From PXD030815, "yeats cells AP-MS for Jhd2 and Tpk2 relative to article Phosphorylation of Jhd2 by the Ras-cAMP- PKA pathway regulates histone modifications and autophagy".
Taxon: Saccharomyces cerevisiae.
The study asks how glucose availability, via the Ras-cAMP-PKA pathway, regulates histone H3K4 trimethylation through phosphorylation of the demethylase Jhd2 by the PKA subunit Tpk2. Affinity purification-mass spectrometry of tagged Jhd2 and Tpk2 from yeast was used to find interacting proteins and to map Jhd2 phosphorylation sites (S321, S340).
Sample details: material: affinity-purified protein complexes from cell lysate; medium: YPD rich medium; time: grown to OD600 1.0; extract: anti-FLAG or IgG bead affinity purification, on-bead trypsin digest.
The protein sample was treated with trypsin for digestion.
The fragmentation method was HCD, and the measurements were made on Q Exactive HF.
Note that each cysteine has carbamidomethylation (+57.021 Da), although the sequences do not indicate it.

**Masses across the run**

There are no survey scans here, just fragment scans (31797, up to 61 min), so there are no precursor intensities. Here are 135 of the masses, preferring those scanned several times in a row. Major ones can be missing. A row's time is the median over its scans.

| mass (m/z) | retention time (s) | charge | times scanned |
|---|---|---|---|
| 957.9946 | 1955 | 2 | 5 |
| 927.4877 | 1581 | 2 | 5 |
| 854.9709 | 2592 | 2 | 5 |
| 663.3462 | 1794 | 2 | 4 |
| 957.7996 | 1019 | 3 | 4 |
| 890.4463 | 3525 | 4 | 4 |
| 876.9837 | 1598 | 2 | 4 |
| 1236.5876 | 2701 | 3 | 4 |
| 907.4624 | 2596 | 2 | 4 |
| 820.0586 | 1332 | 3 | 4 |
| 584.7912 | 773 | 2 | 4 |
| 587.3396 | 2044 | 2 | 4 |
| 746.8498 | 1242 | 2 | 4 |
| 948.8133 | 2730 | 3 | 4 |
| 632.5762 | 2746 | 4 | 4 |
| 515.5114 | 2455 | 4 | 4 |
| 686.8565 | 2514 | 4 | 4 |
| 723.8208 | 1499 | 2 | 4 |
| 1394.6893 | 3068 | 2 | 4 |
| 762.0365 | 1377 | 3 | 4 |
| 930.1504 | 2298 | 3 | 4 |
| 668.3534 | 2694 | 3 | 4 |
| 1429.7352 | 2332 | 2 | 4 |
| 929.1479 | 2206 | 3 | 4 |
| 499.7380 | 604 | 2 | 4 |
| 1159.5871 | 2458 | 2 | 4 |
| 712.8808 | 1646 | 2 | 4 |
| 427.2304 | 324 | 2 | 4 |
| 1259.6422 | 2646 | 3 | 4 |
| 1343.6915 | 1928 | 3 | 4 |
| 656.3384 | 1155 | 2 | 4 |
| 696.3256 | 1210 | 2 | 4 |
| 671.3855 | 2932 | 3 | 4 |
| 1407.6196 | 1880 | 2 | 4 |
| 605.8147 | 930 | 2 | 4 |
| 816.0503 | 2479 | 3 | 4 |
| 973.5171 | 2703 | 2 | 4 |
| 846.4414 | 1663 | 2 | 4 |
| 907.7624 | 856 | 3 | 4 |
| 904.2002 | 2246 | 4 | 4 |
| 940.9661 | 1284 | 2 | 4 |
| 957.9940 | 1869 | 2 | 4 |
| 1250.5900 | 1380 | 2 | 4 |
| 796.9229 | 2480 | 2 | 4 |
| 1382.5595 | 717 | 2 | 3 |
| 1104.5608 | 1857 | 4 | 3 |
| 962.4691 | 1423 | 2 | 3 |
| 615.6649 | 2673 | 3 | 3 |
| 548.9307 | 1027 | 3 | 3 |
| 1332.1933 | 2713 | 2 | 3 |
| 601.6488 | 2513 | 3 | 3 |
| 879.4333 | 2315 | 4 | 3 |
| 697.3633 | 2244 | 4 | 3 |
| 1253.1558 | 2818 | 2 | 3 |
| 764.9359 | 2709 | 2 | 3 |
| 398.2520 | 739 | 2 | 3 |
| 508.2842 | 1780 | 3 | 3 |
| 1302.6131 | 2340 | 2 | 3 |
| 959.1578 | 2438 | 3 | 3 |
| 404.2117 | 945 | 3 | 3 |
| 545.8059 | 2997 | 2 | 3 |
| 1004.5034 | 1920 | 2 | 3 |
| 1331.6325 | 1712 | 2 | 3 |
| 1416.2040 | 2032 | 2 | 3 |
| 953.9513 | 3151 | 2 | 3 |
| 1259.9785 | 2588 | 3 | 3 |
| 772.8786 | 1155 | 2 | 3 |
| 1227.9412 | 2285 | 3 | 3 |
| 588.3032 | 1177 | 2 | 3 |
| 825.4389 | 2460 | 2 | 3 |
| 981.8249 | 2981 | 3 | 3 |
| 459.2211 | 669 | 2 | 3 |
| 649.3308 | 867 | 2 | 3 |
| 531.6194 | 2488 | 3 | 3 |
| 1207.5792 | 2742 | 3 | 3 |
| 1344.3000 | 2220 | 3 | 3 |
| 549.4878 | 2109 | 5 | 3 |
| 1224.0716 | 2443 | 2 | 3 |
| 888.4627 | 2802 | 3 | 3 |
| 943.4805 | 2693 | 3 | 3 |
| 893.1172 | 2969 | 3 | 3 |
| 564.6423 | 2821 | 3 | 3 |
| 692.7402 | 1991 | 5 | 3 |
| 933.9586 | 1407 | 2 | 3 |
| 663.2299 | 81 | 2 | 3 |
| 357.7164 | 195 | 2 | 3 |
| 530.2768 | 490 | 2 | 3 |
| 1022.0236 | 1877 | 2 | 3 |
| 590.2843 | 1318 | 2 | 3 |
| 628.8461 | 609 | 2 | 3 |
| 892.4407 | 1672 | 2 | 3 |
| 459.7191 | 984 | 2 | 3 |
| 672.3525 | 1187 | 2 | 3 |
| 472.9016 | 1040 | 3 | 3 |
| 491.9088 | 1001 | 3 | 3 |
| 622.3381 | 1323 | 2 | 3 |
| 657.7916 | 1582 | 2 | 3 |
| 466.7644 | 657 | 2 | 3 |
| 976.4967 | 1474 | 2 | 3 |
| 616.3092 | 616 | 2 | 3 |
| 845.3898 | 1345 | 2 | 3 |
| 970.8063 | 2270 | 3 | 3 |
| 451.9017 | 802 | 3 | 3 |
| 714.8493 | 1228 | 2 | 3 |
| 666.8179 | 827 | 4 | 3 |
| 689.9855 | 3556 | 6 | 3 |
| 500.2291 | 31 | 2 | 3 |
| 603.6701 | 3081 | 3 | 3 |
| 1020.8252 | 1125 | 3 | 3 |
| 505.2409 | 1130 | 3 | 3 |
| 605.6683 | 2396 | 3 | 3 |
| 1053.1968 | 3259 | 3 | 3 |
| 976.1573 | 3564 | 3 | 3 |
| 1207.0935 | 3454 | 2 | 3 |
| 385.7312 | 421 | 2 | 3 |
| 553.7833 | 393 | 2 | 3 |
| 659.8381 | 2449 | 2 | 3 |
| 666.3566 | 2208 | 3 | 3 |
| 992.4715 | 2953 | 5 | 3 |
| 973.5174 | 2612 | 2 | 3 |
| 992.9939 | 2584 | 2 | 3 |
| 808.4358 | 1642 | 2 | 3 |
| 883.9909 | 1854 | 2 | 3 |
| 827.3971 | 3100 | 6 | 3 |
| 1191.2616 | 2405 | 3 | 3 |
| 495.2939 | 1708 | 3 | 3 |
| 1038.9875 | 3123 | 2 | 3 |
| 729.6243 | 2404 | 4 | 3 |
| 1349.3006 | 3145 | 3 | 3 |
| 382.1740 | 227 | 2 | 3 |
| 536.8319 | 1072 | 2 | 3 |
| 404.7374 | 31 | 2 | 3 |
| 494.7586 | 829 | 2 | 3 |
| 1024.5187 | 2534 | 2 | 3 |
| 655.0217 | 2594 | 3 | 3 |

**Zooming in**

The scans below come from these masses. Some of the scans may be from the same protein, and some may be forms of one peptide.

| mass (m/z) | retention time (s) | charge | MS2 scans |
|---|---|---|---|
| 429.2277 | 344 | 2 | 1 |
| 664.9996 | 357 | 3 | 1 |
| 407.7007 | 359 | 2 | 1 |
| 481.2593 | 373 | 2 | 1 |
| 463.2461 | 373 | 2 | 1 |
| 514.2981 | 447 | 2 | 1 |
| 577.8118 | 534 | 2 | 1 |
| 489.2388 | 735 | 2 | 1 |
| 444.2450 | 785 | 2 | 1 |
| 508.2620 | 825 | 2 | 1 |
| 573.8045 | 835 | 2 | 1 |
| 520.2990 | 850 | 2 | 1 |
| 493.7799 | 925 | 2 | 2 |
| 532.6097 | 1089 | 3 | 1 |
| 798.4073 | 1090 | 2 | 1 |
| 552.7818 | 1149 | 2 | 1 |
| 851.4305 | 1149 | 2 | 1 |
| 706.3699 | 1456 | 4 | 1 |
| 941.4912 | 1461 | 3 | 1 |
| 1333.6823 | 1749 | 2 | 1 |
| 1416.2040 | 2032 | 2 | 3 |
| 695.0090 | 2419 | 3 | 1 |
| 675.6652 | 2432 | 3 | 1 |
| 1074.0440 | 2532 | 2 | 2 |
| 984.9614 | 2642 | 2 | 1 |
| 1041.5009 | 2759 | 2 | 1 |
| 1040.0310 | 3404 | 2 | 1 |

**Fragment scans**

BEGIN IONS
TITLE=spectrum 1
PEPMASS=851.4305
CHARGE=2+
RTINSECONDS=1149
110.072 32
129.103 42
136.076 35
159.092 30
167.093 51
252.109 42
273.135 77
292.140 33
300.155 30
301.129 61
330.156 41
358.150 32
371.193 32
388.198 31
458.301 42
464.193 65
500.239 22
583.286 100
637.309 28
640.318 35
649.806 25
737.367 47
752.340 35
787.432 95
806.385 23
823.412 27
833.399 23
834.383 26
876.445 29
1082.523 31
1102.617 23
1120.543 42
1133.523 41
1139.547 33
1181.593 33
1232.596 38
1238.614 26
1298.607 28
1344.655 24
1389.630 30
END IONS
Best hit: LDAAVVGQEHYDVASK
Reliability: 0.75
Fragment matches: 1133.523 = y10+ | 1232.596 = y11+ | 737.367 = y14++ | 300.155 = b3+ | 371.193 = b4+ | 1298.607 = b12+ | 649.806 = b12++ | 129.103 = y1-H2O+ | 583.286 = b11-H2O++ | 110.072 = imm. H | 136.076 = imm. Y

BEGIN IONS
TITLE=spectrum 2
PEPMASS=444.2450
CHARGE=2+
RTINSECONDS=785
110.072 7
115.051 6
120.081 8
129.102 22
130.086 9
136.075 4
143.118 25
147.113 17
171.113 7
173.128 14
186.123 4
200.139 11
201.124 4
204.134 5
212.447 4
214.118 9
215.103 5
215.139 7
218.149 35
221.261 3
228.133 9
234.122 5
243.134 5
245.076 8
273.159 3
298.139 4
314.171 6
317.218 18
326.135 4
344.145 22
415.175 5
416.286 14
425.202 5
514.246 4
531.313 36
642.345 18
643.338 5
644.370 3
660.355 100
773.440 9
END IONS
Best hit: GGIEDVVAK
Reliability: 0.99
Fragment matches: 147.113 = y1+ | 218.149 = y2+ | 317.218 = y3+ | 416.286 = y4+ | 531.313 = y5+ | 660.355 = y6+ | 773.440 = y7+ | 115.051 = b2+ | 228.133 = b3+ | 129.102 = y1-H2O+ | 130.086 = y1-NH3+ | 201.124 = y2-NH3+ | 642.345 = y6-H2O+ | 200.139 = a3+ | 143.118 = int(GI-CO) | 171.113 = int(GI) | 215.103 = int(DV) | 215.139 = int(IE-CO) | 243.134 = int(IE) | 245.076 = int(ED) | 314.171 = int(DVV) | 326.135 = int(EDV-H2O) | 344.145 = int(EDV)

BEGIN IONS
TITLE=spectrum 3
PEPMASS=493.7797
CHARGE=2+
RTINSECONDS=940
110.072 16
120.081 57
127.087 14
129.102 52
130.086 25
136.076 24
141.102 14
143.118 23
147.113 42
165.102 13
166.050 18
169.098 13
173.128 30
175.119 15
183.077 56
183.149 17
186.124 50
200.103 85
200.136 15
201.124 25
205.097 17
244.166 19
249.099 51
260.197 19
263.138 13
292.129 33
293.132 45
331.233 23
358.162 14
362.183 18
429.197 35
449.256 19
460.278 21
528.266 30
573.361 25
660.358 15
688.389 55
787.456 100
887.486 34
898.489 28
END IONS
Best hit: VGGIEDVVAK
Reliability: 0.75
Fragment matches: 147.113 = y1+ | 660.358 = y6+ | 887.486 = y9+ | 130.086 = y1-NH3+ | 201.124 = y2-NH3+ | 129.102 = a2+ | 186.124 = a3+

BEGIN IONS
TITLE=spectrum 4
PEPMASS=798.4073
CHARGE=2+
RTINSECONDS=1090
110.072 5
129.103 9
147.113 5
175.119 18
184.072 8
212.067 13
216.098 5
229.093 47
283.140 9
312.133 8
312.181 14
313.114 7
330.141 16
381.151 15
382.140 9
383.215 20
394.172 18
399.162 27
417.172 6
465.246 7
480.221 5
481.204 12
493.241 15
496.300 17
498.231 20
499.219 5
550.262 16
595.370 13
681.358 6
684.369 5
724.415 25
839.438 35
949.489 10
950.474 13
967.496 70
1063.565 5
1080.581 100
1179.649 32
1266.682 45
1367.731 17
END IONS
Best hit: NNTSVIQDEVLAHR
Reliability: 0.99
Fragment matches: 175.119 = y1+ | 312.181 = y2+ | 383.215 = y3+ | 496.300 = y4+ | 595.370 = y5+ | 724.415 = y6+ | 839.438 = y7+ | 967.496 = y8+ | 1080.581 = y9+ | 1179.649 = y10+ | 1266.682 = y11+ | 1367.731 = y12+ | 684.369 = y12++ | 229.093 = b2+ | 330.141 = b3+ | 417.172 = b4+ | 949.489 = y8-H2O+ | 950.474 = y8-NH3+ | 212.067 = b2-NH3+ | 312.133 = b3-H2O+ | 313.114 = b3-NH3+ | 399.162 = b4-H2O+ | 498.231 = b5-H2O+ | 499.219 = b5-NH3+ | 216.098 = int(NT) | 110.072 = imm. H

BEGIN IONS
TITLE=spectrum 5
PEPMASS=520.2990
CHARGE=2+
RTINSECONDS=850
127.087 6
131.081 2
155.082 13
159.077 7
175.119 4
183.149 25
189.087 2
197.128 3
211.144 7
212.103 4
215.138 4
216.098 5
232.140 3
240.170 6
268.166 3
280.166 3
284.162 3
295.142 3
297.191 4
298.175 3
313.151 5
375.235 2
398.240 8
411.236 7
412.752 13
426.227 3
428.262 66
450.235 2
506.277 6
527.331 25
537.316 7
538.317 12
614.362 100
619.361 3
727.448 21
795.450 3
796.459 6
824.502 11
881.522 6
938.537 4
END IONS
Best hit: TGGPISVPVGR
Reliability: 0.99
Fragment matches: 175.119 = y1+ | 232.140 = y2+ | 428.262 = y4+ | 527.331 = y5+ | 614.362 = y6+ | 727.448 = y7+ | 824.502 = y8+ | 412.752 = y8++ | 881.522 = y9+ | 938.537 = y10+ | 159.077 = b2+ | 216.098 = b3+ | 313.151 = b4+ | 411.236 = y4-NH3+ | 295.142 = b4-H2O+ | 131.081 = a2+ | 127.087 = int(GP-CO) | 155.082 = int(GP) | 183.149 = int(PI-CO) | 197.128 = int(VP) | 211.144 = int(PI) | 212.103 = int(GGP) | 268.166 = int(GPI) | 280.166 = int(PIS-H2O) | 284.162 = int(SVP) | 298.175 = int(PIS)

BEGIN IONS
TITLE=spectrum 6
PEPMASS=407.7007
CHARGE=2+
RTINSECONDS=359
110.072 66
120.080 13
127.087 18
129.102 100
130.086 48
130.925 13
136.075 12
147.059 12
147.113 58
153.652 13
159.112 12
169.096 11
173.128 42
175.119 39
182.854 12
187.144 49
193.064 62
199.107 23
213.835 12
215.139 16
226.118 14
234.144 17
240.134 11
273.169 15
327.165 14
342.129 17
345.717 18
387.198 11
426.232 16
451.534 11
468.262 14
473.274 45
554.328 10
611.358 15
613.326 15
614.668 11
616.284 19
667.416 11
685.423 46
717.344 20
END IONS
Best hit: PEDPAASK
Reliability: 0.95
Fragment matches: 147.113 = y1+ | 234.144 = y2+ | 473.274 = y5+ | 717.344 = y7+ | 342.129 = b3+ | 129.102 = y1-H2O+ | 130.086 = y1-NH3+ | 199.107 = a2+ | 240.134 = int(PAA) | 327.165 = int(PAAS)

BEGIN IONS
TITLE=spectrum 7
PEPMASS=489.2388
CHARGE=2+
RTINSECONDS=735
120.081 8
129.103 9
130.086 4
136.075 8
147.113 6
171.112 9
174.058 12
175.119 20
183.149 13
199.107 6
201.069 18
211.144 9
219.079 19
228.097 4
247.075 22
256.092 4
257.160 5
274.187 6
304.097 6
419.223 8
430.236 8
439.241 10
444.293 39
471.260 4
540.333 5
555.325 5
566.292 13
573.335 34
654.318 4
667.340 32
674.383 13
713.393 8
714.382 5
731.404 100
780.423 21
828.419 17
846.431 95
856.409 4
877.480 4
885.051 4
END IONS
Best hit: MDGTEGLVR
Reliability: 0.99
Fragment matches: 175.119 = y1+ | 274.187 = y2+ | 444.293 = y4+ | 573.335 = y5+ | 674.383 = y6+ | 731.404 = y7+ | 846.431 = y8+ | 247.075 = b2+ | 304.097 = b3+ | 257.160 = y2-NH3+ | 555.325 = y5-H2O+ | 713.393 = y7-H2O+ | 714.382 = y7-NH3+ | 828.419 = y8-H2O+ | 219.079 = a2+ | 171.112 = int(GL)

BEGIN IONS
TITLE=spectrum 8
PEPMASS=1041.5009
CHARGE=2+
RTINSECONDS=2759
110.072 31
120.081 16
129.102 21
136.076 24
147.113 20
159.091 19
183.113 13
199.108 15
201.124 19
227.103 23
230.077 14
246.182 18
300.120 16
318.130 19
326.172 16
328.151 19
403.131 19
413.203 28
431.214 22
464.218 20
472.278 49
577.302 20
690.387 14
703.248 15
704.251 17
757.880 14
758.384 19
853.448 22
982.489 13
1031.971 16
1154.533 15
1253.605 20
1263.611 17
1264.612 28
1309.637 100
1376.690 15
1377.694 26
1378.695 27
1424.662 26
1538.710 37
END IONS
Best hit: ISETLNDPTEEYLLDMAK
Reliability: 0.99
Fragment matches: 147.113 = y1+ | 464.218 = y4+ | 577.302 = y5+ | 690.387 = y6+ | 853.448 = y7+ | 982.489 = y8+ | 1309.637 = y11+ | 1424.662 = y12+ | 1538.710 = y13+ | 201.124 = b2+ | 431.214 = b4+ | 129.102 = y1-H2O+ | 183.113 = b2-H2O+ | 413.203 = b4-H2O+ | 199.108 = int(PT) | 230.077 = int(ND) | 300.120 = int(SET-H2O) | 318.130 = int(SET) | 328.151 = int(PTE) | 136.076 = imm. Y

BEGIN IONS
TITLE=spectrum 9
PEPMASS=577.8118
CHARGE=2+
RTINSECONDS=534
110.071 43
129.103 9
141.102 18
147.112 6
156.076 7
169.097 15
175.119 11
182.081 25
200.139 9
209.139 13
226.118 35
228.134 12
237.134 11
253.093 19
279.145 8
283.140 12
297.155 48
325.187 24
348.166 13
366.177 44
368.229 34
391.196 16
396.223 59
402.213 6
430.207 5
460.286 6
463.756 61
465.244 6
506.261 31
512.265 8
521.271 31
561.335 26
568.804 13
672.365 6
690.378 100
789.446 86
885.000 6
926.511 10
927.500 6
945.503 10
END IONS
Best hit: IDHVETTLAR
Reliability: 0.99
Fragment matches: 175.119 = y1+ | 460.286 = y4+ | 561.335 = y5+ | 690.378 = y6+ | 789.446 = y7+ | 926.511 = y8+ | 463.756 = y8++ | 521.271 = y9++ | 366.177 = b3+ | 465.244 = b4+ | 672.365 = y6-H2O+ | 512.265 = y9-H2O++ | 568.804 = precursor-H2O++ | 209.139 = int(HV-CO) | 237.134 = int(HV) | 253.093 = int(DH) | 110.071 = imm. H

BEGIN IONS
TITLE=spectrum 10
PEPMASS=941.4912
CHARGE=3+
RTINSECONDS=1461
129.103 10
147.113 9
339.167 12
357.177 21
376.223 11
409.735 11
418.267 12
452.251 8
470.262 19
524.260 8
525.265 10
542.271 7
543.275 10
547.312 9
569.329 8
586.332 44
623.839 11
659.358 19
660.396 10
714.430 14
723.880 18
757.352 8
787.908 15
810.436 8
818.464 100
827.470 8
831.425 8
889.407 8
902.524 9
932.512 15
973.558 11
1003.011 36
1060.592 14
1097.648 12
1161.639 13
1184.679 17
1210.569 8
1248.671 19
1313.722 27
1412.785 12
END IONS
Best hit: RKPIHADPPSFAEQSTSAEILETGIK
Reliability: 0.99
Fragment matches: 147.113 = y1+ | 418.267 = y4+ | 547.312 = y5+ | 660.396 = y6+ | 902.524 = y8+ | 973.558 = y9+ | 1060.592 = y10+ | 1161.639 = y11+ | 1248.671 = y12+ | 1003.011 = y19++ | 818.464 = b7+ | 409.735 = b7++ | 623.839 = b11++ | 659.358 = b12++ | 723.880 = b13++ | 787.908 = b14++ | 831.425 = b15++ | 129.103 = y1-H2O+

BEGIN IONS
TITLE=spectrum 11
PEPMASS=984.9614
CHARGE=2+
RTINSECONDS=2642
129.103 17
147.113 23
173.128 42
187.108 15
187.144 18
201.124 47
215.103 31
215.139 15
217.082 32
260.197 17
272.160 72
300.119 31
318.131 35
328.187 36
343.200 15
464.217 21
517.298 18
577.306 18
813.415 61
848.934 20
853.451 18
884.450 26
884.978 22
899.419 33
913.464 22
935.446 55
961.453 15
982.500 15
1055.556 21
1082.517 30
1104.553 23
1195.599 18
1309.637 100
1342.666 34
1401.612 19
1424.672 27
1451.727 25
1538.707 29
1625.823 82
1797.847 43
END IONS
Relative to scan 8, the neutral mass is about 113.08 Da lighter. Shared peaks include that scan's y1+, y4+, y5+, y7+, y8+, y11+, y12+ and y13+. Moved by the same mass: scan 8's b4+ to 318.131 (b3+ here).
Best hit: SETLNDPTEEYLLDMAK
Reliability: 0.99
Fragment matches: 147.113 = y1+ | 464.217 = y4+ | 577.306 = y5+ | 853.451 = y7+ | 982.500 = y8+ | 1309.637 = y11+ | 1424.672 = y12+ | 1538.707 = y13+ | 217.082 = b2+ | 318.131 = b3+ | 129.103 = y1-H2O+ | 201.124 = y2-NH3+ | 300.119 = b3-H2O+

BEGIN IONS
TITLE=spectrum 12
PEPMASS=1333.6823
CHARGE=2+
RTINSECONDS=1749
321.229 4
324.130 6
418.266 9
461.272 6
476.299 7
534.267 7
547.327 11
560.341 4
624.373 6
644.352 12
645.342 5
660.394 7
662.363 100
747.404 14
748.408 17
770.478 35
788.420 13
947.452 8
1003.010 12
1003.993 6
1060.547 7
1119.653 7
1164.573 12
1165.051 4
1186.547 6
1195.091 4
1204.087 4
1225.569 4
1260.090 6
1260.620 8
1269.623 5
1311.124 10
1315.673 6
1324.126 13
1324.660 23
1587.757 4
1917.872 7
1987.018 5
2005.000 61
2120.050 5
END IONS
Compared with scan 10, the neutral mass is about 156.10 Da lighter. Recurring here: scan 10's y4+, y6+ and y19++. Moved by the same mass: that scan's b7+ to 662.363 (b6+ here).
Best hit: KPIHADPPSFAEQSTSAEILETGIK
Reliability: 0.90
Fragment matches: 418.266 = y4+ | 660.394 = y6+ | 2005.000 = y19+ | 1003.010 = y19++ | 1164.573 = y22++ | 1269.623 = y24++ | 476.299 = b4+ | 547.327 = b5+ | 662.363 = b6+ | 947.452 = b18++ | 1003.993 = b19++ | 2120.050 = b20+ | 1060.547 = b20++ | 1204.087 = b23++ | 1260.620 = b24++ | 1987.018 = y19-H2O+ | 321.229 = b3-H2O+ | 644.352 = b6-H2O+ | 645.342 = b6-NH3+ | 1195.091 = b23-H2O++ | 1324.660 = precursor-H2O++ | 324.130 = int(HAD) | 534.267 = int(PIHAD)

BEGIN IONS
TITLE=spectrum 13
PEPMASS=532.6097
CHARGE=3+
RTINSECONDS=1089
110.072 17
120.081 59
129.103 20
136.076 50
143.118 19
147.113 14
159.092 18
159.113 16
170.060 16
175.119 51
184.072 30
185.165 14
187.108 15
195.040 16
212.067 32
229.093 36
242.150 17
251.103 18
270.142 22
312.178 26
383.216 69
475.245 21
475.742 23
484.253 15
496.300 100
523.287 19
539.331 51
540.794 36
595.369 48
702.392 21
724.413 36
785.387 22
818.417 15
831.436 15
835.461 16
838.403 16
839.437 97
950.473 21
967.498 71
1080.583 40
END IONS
Same neutral mass as scan 4, at another charge and at about the same time. Recurring here: that scan's y2+, y3+, y4+, y5+, y6+, y7+, y8+ and y9+.
Best hit: NNTSVIQDEVLAHR
Reliability: 0.99
Fragment matches: 175.119 = y1+ | 312.178 = y2+ | 383.216 = y3+ | 496.300 = y4+ | 595.369 = y5+ | 724.413 = y6+ | 839.437 = y7+ | 967.498 = y8+ | 484.253 = y8++ | 1080.583 = y9+ | 540.794 = y9++ | 229.093 = b2+ | 950.473 = y8-NH3+ | 475.245 = y8-H2O++ | 475.742 = y8-NH3++ | 212.067 = b2-NH3+ | 159.113 = int(SV-CO) | 187.108 = int(SV) | 242.150 = int(IQ) | 110.072 = imm. H

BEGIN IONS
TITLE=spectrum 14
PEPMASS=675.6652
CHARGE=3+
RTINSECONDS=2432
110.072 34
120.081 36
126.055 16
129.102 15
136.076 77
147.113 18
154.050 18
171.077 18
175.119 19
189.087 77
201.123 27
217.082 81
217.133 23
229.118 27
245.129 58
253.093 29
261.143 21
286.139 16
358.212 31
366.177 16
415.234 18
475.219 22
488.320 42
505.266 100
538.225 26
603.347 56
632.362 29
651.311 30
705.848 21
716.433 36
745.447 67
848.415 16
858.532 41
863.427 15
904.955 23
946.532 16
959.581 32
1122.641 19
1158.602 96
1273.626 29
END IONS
Best hit: SELGDIHDPDTEIDSILR
Reliability: 0.99
Fragment matches: 175.119 = y1+ | 488.320 = y4+ | 603.347 = y5+ | 716.433 = y6+ | 1158.602 = y10+ | 1273.626 = y11+ | 705.848 = y12++ | 848.415 = y15++ | 904.955 = y16++ | 217.082 = b2+ | 189.087 = a2+ | 286.139 = int(LGD) | 366.177 = int(DIH) | 110.072 = imm. H

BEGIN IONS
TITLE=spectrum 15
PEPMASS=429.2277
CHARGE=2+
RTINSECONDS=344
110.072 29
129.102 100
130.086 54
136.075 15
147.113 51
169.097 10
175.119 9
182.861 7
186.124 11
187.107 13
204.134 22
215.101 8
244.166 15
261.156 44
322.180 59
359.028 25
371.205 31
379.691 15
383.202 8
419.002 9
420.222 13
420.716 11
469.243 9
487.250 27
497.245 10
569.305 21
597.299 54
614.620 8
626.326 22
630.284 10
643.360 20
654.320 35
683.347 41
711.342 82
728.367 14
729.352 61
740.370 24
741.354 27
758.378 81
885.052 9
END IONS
Best hit: VDRPEGGK
Reliability: 0.99
Fragment matches: 147.113 = y1+ | 204.134 = y2+ | 261.156 = y3+ | 487.250 = y5+ | 322.180 = y6++ | 758.378 = y7+ | 379.691 = y7++ | 215.101 = b2+ | 371.205 = b3+ | 597.299 = b5+ | 654.320 = b6+ | 711.342 = b7+ | 129.102 = y1-H2O+ | 130.086 = y1-NH3+ | 186.124 = y2-H2O+ | 469.243 = y5-H2O+ | 626.326 = y6-NH3+ | 740.370 = y7-H2O+ | 741.354 = y7-NH3+ | 187.107 = a2+ | 569.305 = a5+ | 683.347 = a7+ | 420.222 = precursor-H2O++ | 420.716 = precursor-NH3++ | 383.202 = int(RPE)

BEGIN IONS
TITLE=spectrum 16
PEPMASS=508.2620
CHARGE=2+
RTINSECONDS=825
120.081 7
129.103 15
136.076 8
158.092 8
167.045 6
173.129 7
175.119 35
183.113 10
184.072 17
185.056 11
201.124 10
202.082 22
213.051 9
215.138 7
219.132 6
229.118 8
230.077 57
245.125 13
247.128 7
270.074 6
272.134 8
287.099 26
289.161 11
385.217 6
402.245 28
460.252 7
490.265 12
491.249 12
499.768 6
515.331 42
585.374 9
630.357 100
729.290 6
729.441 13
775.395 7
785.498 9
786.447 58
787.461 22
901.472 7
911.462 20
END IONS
Best hit: NDGVDIINR
Reliability: 0.99
Fragment matches: 175.119 = y1+ | 289.161 = y2+ | 402.245 = y3+ | 515.331 = y4+ | 630.357 = y5+ | 786.447 = y7+ | 901.472 = y8+ | 230.077 = b2+ | 287.099 = b3+ | 158.092 = y1-NH3+ | 272.134 = y2-NH3+ | 385.217 = y3-NH3+ | 213.051 = b2-NH3+ | 270.074 = b3-NH3+ | 202.082 = a2+ | 201.124 = int(DI-CO) | 229.118 = int(DI)

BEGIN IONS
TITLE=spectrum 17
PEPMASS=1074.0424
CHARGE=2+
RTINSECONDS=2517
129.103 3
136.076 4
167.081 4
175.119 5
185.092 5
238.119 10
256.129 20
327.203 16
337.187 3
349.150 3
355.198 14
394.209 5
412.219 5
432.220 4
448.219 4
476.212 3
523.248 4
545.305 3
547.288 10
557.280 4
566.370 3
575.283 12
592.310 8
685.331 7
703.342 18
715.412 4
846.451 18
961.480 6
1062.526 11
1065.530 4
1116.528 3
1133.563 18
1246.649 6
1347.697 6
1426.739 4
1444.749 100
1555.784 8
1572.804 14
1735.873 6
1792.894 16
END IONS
Best hit: PSAVGYQPTLATDMGLLQER
Reliability: 0.99
Fragment matches: 175.119 = y1+ | 432.220 = y3+ | 545.305 = y4+ | 715.412 = y6+ | 846.451 = y7+ | 961.480 = y8+ | 1062.526 = y9+ | 1133.563 = y10+ | 1246.649 = y11+ | 1347.697 = y12+ | 1444.749 = y13+ | 1572.804 = y14+ | 1735.873 = y15+ | 1792.894 = y16+ | 185.092 = b2+ | 256.129 = b3+ | 355.198 = b4+ | 412.219 = b5+ | 575.283 = b6+ | 703.342 = b7+ | 1116.528 = y10-NH3+ | 1426.739 = y13-H2O+ | 1555.784 = y14-NH3+ | 167.081 = b2-H2O+ | 238.119 = b3-H2O+ | 337.187 = b4-H2O+ | 394.209 = b5-H2O+ | 685.331 = b7-H2O+ | 327.203 = a4+ | 547.288 = a6+ | 1065.530 = precursor-NH3++ | 349.150 = int(GYQ) | 448.219 = int(VGYQ) | 136.076 = imm. Y

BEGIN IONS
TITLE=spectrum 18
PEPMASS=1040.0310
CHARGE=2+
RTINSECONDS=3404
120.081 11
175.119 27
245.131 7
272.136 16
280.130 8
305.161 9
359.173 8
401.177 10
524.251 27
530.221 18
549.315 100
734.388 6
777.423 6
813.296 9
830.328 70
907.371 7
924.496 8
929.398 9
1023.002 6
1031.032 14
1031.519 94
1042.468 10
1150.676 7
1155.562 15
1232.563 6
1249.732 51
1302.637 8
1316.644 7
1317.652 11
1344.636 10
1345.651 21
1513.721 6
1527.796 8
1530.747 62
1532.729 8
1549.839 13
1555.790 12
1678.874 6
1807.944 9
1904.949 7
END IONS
Best hit: RDEEGQDVLLFIDNIFR
Reliability: 0.99
Fragment matches: 175.119 = y1+ | 549.315 = y4+ | 777.423 = y6+ | 924.496 = y7+ | 1249.732 = y10+ | 1549.839 = y13+ | 1678.874 = y14+ | 272.136 = b2+ | 401.177 = b3+ | 530.221 = b4+ | 830.328 = b7+ | 929.398 = b8+ | 1155.562 = b10+ | 1302.637 = b11+ | 1530.747 = b13+ | 1904.949 = b16+ | 305.161 = y2-NH3+ | 813.296 = b7-NH3+ | 1513.721 = b13-NH3+ | 1031.032 = precursor-H2O++ | 1031.519 = precursor-NH3++ | 120.081 = imm. F

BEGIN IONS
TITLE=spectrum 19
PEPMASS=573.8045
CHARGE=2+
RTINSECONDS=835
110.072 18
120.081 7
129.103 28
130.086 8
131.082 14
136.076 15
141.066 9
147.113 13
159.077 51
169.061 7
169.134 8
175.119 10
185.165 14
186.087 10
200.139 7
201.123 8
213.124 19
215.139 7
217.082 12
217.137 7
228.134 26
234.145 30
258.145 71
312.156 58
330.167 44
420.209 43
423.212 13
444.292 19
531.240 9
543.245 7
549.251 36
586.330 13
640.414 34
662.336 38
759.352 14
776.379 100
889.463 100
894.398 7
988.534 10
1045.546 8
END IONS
Best hit: TGVINLEGESK
Reliability: 0.99
Fragment matches: 147.113 = y1+ | 234.145 = y2+ | 420.209 = y4+ | 549.251 = y5+ | 662.336 = y6+ | 776.379 = y7+ | 889.463 = y8+ | 988.534 = y9+ | 1045.546 = y10+ | 159.077 = b2+ | 258.145 = b3+ | 129.103 = y1-H2O+ | 130.086 = y1-NH3+ | 531.240 = y5-H2O+ | 759.352 = y7-NH3+ | 141.066 = b2-H2O+ | 131.082 = a2+ | 200.139 = int(IN-CO) | 217.082 = int(ES) | 228.134 = int(IN)

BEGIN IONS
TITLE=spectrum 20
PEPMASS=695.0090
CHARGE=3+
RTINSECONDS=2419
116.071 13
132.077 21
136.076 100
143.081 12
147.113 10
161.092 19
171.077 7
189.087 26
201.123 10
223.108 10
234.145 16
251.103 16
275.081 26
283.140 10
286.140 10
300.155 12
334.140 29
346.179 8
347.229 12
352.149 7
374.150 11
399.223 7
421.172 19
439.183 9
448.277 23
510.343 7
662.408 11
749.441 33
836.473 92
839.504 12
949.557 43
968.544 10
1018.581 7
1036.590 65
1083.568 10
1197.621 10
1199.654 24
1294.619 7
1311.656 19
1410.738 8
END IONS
Best hit: NCVADIVNNDESIEHLLK
Reliability: 0.99
Fragment matches: 147.113 = y1+ | 510.343 = y4+ | 839.504 = y7+ | 968.544 = y8+ | 1083.568 = y9+ | 1197.621 = y10+ | 1311.656 = y11+ | 1410.738 = y12+ | 275.081 = b2+ | 374.150 = b3+ | 1294.619 = y11-NH3+

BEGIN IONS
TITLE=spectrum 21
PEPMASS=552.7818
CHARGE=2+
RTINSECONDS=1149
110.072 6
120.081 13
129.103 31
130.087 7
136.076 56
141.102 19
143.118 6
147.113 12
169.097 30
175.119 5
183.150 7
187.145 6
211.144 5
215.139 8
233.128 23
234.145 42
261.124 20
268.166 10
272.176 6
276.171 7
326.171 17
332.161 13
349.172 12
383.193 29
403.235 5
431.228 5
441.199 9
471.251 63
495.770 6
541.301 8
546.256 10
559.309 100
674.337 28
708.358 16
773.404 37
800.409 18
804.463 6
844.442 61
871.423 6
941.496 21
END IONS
Best hit: YPAVDPLDSK
Reliability: 0.99
Fragment matches: 147.113 = y1+ | 234.145 = y2+ | 349.172 = y3+ | 559.309 = y5+ | 674.337 = y6+ | 773.404 = y7+ | 844.442 = y8+ | 941.496 = y9+ | 471.251 = y9++ | 261.124 = b2+ | 332.161 = b3+ | 431.228 = b4+ | 546.256 = b5+ | 871.423 = b8+ | 129.103 = y1-H2O+ | 130.087 = y1-NH3+ | 541.301 = y5-H2O+ | 233.128 = a2+ | 403.235 = a4+ | 141.102 = int(PA-CO) | 169.097 = int(PA) | 183.150 = int(PL-CO) | 211.144 = int(PL) | 268.166 = int(PAV) | 326.171 = int(DPL) | 383.193 = int(PAVD) | 441.199 = int(DPLD) | 136.076 = imm. Y

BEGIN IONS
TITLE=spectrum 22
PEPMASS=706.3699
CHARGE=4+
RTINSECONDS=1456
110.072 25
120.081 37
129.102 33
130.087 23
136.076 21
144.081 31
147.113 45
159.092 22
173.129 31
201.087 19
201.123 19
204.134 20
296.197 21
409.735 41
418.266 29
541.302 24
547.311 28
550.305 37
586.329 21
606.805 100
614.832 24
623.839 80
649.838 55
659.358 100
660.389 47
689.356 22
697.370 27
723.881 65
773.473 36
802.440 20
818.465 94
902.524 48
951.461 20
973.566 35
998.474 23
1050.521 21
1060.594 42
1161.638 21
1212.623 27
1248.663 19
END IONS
The same neutral mass as scan 10, at another charge and at about the same time. Shared peaks include scan 10's y4+, y5+, y6+, y8+, y9+, y10+, y11+ and y12+.
Best hit: RKPIHADPPSFAEQSTSAEILETGIK
Reliability: 0.99
Fragment matches: 147.113 = y1+ | 418.266 = y4+ | 547.311 = y5+ | 660.389 = y6+ | 773.473 = y7+ | 902.524 = y8+ | 973.566 = y9+ | 1060.594 = y10+ | 1161.638 = y11+ | 1248.663 = y12+ | 818.465 = b7+ | 409.735 = b7++ | 550.305 = b10++ | 623.839 = b11++ | 659.358 = b12++ | 723.881 = b13++ | 129.102 = y1-H2O+ | 130.087 = y1-NH3+ | 201.123 = y4-NH3++ | 541.302 = b10-H2O++ | 614.832 = b11-H2O++ | 201.087 = int(AE) | 110.072 = imm. H | 120.081 = imm. F

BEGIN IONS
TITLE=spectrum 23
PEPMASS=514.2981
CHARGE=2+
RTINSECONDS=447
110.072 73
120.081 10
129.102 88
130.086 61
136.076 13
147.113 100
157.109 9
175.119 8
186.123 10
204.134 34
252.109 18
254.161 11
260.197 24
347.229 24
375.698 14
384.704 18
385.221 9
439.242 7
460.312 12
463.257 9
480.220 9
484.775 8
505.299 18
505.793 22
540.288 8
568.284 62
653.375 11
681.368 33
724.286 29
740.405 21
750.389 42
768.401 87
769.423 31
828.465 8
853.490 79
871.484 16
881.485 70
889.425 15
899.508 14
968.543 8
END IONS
Best hit: RPGQEISLK
Reliability: 0.99
Fragment matches: 147.113 = y1+ | 260.197 = y2+ | 347.229 = y3+ | 460.312 = y4+ | 871.484 = y8+ | 254.161 = b2+ | 439.242 = b4+ | 568.284 = b5+ | 681.368 = b6+ | 768.401 = b7+ | 384.704 = b7++ | 881.485 = b8+ | 129.102 = y1-H2O+ | 130.086 = y1-NH3+ | 750.389 = b7-H2O+ | 375.698 = b7-H2O++ | 540.288 = a5+ | 653.375 = a6+ | 740.405 = a7+ | 853.490 = a8+

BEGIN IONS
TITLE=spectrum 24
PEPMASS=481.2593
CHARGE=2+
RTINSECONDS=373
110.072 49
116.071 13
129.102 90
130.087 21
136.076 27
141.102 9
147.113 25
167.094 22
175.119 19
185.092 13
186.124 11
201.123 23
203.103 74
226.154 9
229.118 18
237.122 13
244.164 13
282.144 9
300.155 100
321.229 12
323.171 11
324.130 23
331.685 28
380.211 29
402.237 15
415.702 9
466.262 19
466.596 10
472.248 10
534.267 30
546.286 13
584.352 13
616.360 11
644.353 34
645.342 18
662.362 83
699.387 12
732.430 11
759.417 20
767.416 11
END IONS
Best hit: KPIHADPPS
Reliability: 0.55
Fragment matches: 203.103 = y2+ | 300.155 = y3+ | 226.154 = b2+ | 662.362 = b6+ | 331.685 = b6++ | 759.417 = b7+ | 380.211 = b7++ | 185.092 = y2-H2O+ | 282.144 = y3-H2O+ | 321.229 = b3-H2O+ | 644.353 = b6-H2O+ | 645.342 = b6-NH3+ | 323.171 = b6-NH3++ | 324.130 = int(HAD) | 534.267 = int(PIHAD) | 110.072 = imm. H

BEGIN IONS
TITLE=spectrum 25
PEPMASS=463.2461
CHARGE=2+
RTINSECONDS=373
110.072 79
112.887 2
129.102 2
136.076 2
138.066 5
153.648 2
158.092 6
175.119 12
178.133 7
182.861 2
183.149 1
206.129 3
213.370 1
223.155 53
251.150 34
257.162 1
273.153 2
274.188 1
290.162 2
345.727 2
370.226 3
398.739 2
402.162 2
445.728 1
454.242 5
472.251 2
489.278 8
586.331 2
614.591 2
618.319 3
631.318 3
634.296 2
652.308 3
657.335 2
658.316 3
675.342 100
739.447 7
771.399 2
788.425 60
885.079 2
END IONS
Best hit: HLGENTVR
Reliability: 0.99
Fragment matches: 175.119 = y1+ | 274.188 = y2+ | 489.278 = y4+ | 618.319 = y5+ | 675.342 = y6+ | 788.425 = y7+ | 251.150 = b2+ | 652.308 = b6+ | 158.092 = y1-NH3+ | 257.162 = y2-NH3+ | 472.251 = y4-NH3+ | 657.335 = y6-H2O+ | 658.316 = y6-NH3+ | 771.399 = y7-NH3+ | 290.162 = b3-H2O+ | 634.296 = b6-H2O+ | 223.155 = a2+ | 454.242 = precursor-H2O++ | 402.162 = int(GENT) | 110.072 = imm. H

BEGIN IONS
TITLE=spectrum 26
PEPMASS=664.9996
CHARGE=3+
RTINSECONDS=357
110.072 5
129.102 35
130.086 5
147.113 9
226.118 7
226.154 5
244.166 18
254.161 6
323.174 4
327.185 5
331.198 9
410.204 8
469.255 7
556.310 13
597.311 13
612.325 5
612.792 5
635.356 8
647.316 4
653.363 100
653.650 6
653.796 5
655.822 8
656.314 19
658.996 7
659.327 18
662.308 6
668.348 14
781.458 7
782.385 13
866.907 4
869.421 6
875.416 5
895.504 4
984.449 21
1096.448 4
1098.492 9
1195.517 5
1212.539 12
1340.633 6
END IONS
Best hit: RPSQQANSDNNKPPQSPK
Reliability: 0.99
Fragment matches: 147.113 = y1+ | 244.166 = y2+ | 331.198 = y3+ | 556.310 = y5+ | 653.363 = y6+ | 327.185 = y6++ | 781.458 = y7+ | 895.504 = y8+ | 254.161 = b2+ | 469.255 = b4+ | 597.311 = b5+ | 668.348 = b6+ | 782.385 = b7+ | 869.421 = b8+ | 984.449 = b9+ | 1098.492 = b10+ | 1212.539 = b11+ | 1340.633 = b12+ | 875.416 = b16++ | 129.102 = y1-H2O+ | 130.086 = y1-NH3+ | 226.154 = y2-H2O+ | 635.356 = y6-H2O+ | 1195.517 = b11-NH3+ | 662.308 = b12-NH3++ | 866.907 = b16-NH3++ | 658.996 = precursor-H2O+++ | 659.327 = precursor-NH3+++ | 226.118 = int(PQ) | 323.174 = int(PPQ) | 410.204 = int(PPQS)

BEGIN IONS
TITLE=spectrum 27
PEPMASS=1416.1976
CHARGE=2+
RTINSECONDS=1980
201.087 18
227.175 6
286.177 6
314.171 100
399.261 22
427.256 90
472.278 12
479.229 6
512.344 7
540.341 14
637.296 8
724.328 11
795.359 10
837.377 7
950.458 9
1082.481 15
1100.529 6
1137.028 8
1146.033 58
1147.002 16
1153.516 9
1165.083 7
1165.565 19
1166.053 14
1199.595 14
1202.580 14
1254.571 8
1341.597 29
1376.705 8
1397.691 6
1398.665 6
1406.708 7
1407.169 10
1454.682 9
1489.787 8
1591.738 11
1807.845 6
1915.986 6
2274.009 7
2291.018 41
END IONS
Best hit: AEIIIPASDLSEHISTAGTEASGTSNMK picked at isotope +1
Reliability: 0.99
Fragment matches: 479.229 = y4+ | 637.296 = y6+ | 724.328 = y7+ | 795.359 = y8+ | 1082.481 = y11+ | 1153.516 = y12+ | 1254.571 = y13+ | 1341.597 = y14+ | 1454.682 = y15+ | 1591.738 = y16+ | 1146.033 = y23++ | 1202.580 = y24++ | 201.087 = b2+ | 314.171 = b3+ | 427.256 = b4+ | 540.341 = b5+ | 1376.705 = b13+ | 1489.787 = b14+ | 2274.009 = y23-NH3+ | 1137.028 = y23-H2O++ | 286.177 = a3+ | 399.261 = a4+ | 512.344 = a5+ | 1407.169 = precursor-NH3++ | 227.175 = int(II)

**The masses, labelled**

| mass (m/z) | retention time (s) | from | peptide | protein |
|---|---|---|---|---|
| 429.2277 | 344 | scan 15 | VDRPEGGK | GPH1 |
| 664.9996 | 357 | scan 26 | RPSQQANSDNNKPPQSPK | SSD1 |
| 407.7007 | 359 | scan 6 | PEDPAASK | GPH1 |
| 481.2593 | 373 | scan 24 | KPIHADPPS (uncertain) | ATP2, if the peptide is right |
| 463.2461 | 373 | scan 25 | HLGENTVR | ATP2 |
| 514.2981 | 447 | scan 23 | RPGQEISLK | RPC40 |
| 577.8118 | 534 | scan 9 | IDHVETTLAR | GPH1 |
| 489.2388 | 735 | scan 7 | MDGTEGLVR | ATP2 |
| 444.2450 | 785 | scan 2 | GGIEDVVAK | ATP2 |
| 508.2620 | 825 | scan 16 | NDGVDIINR | GPH1 |
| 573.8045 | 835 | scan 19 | TGVINLEGESK | ATP2 |
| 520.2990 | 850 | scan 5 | TGGPISVPVGR | ATP2 |
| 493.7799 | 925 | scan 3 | VGGIEDVVAK (uncertain) | ATP2, if the peptide is right |
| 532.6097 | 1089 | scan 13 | NNTSVIQDEVLAHR | RPC40 |
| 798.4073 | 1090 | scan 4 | NNTSVIQDEVLAHR | RPC40 |
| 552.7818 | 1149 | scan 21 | YPAVDPLDSK | ATP2 |
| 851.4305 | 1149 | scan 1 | LDAAVVGQEHYDVASK (uncertain) | ATP2, if the peptide is right |
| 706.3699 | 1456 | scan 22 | RKPIHADPPSFAEQSTSAEILETGIK | ATP2 |
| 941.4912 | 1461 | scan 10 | RKPIHADPPSFAEQSTSAEILETGIK | ATP2 |
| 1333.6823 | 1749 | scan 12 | KPIHADPPSFAEQSTSAEILETGIK | ATP2 |
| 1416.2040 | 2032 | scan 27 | AEIIIPASDLSEHISTAGTEASGTSNMK picked at isotope +1 | GPH1 |
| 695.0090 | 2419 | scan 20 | NCVADIVNNDESIEHLLK | GPH1 |
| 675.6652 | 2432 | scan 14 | SELGDIHDPDTEIDSILR | SSD1 |
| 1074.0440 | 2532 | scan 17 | PSAVGYQPTLATDMGLLQER | ATP2 |
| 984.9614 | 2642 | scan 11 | SETLNDPTEEYLLDMAK | GPH1 |
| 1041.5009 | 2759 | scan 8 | ISETLNDPTEEYLLDMAK | GPH1 |
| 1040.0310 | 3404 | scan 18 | RDEEGQDVLLFIDNIFR | ATP2 |

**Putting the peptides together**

- Scans 2, 5, 7, 10, 12, 17, 18, 19, 21, 22 and 25: 10 peptides of ATP synthase subunit beta, mitochondrial (ATP2, P00830). These scans cover residues 86-93, 97-105, 112-122, 147-172, 237-247, 277-293, 309-328, 378-387 and 494-502 of its 511 residues. Scans 1, 3 and 24 may belong here too.
- Scans 4, 13 and 23: 2 peptides of DNA-directed RNA polymerases I and III subunit RPAC1 (RPC40, P07703). These scans cover residues 87-100 and 197-205 of its 335 residues.
- Scans 6, 8, 9, 11, 15, 16, 20 and 27: 8 peptides of Glycogen phosphorylase (GPH1, P06738). These scans cover residues 72-81, 147-154, 259-266, 556-573, 609-617, 695-712 and 724-751 of its 902 residues.
- Scans 14 and 26: 2 peptides of Protein SSD1 (SSD1, P24276). These scans cover residues 563-580 and 637-654 of its 1250 residues.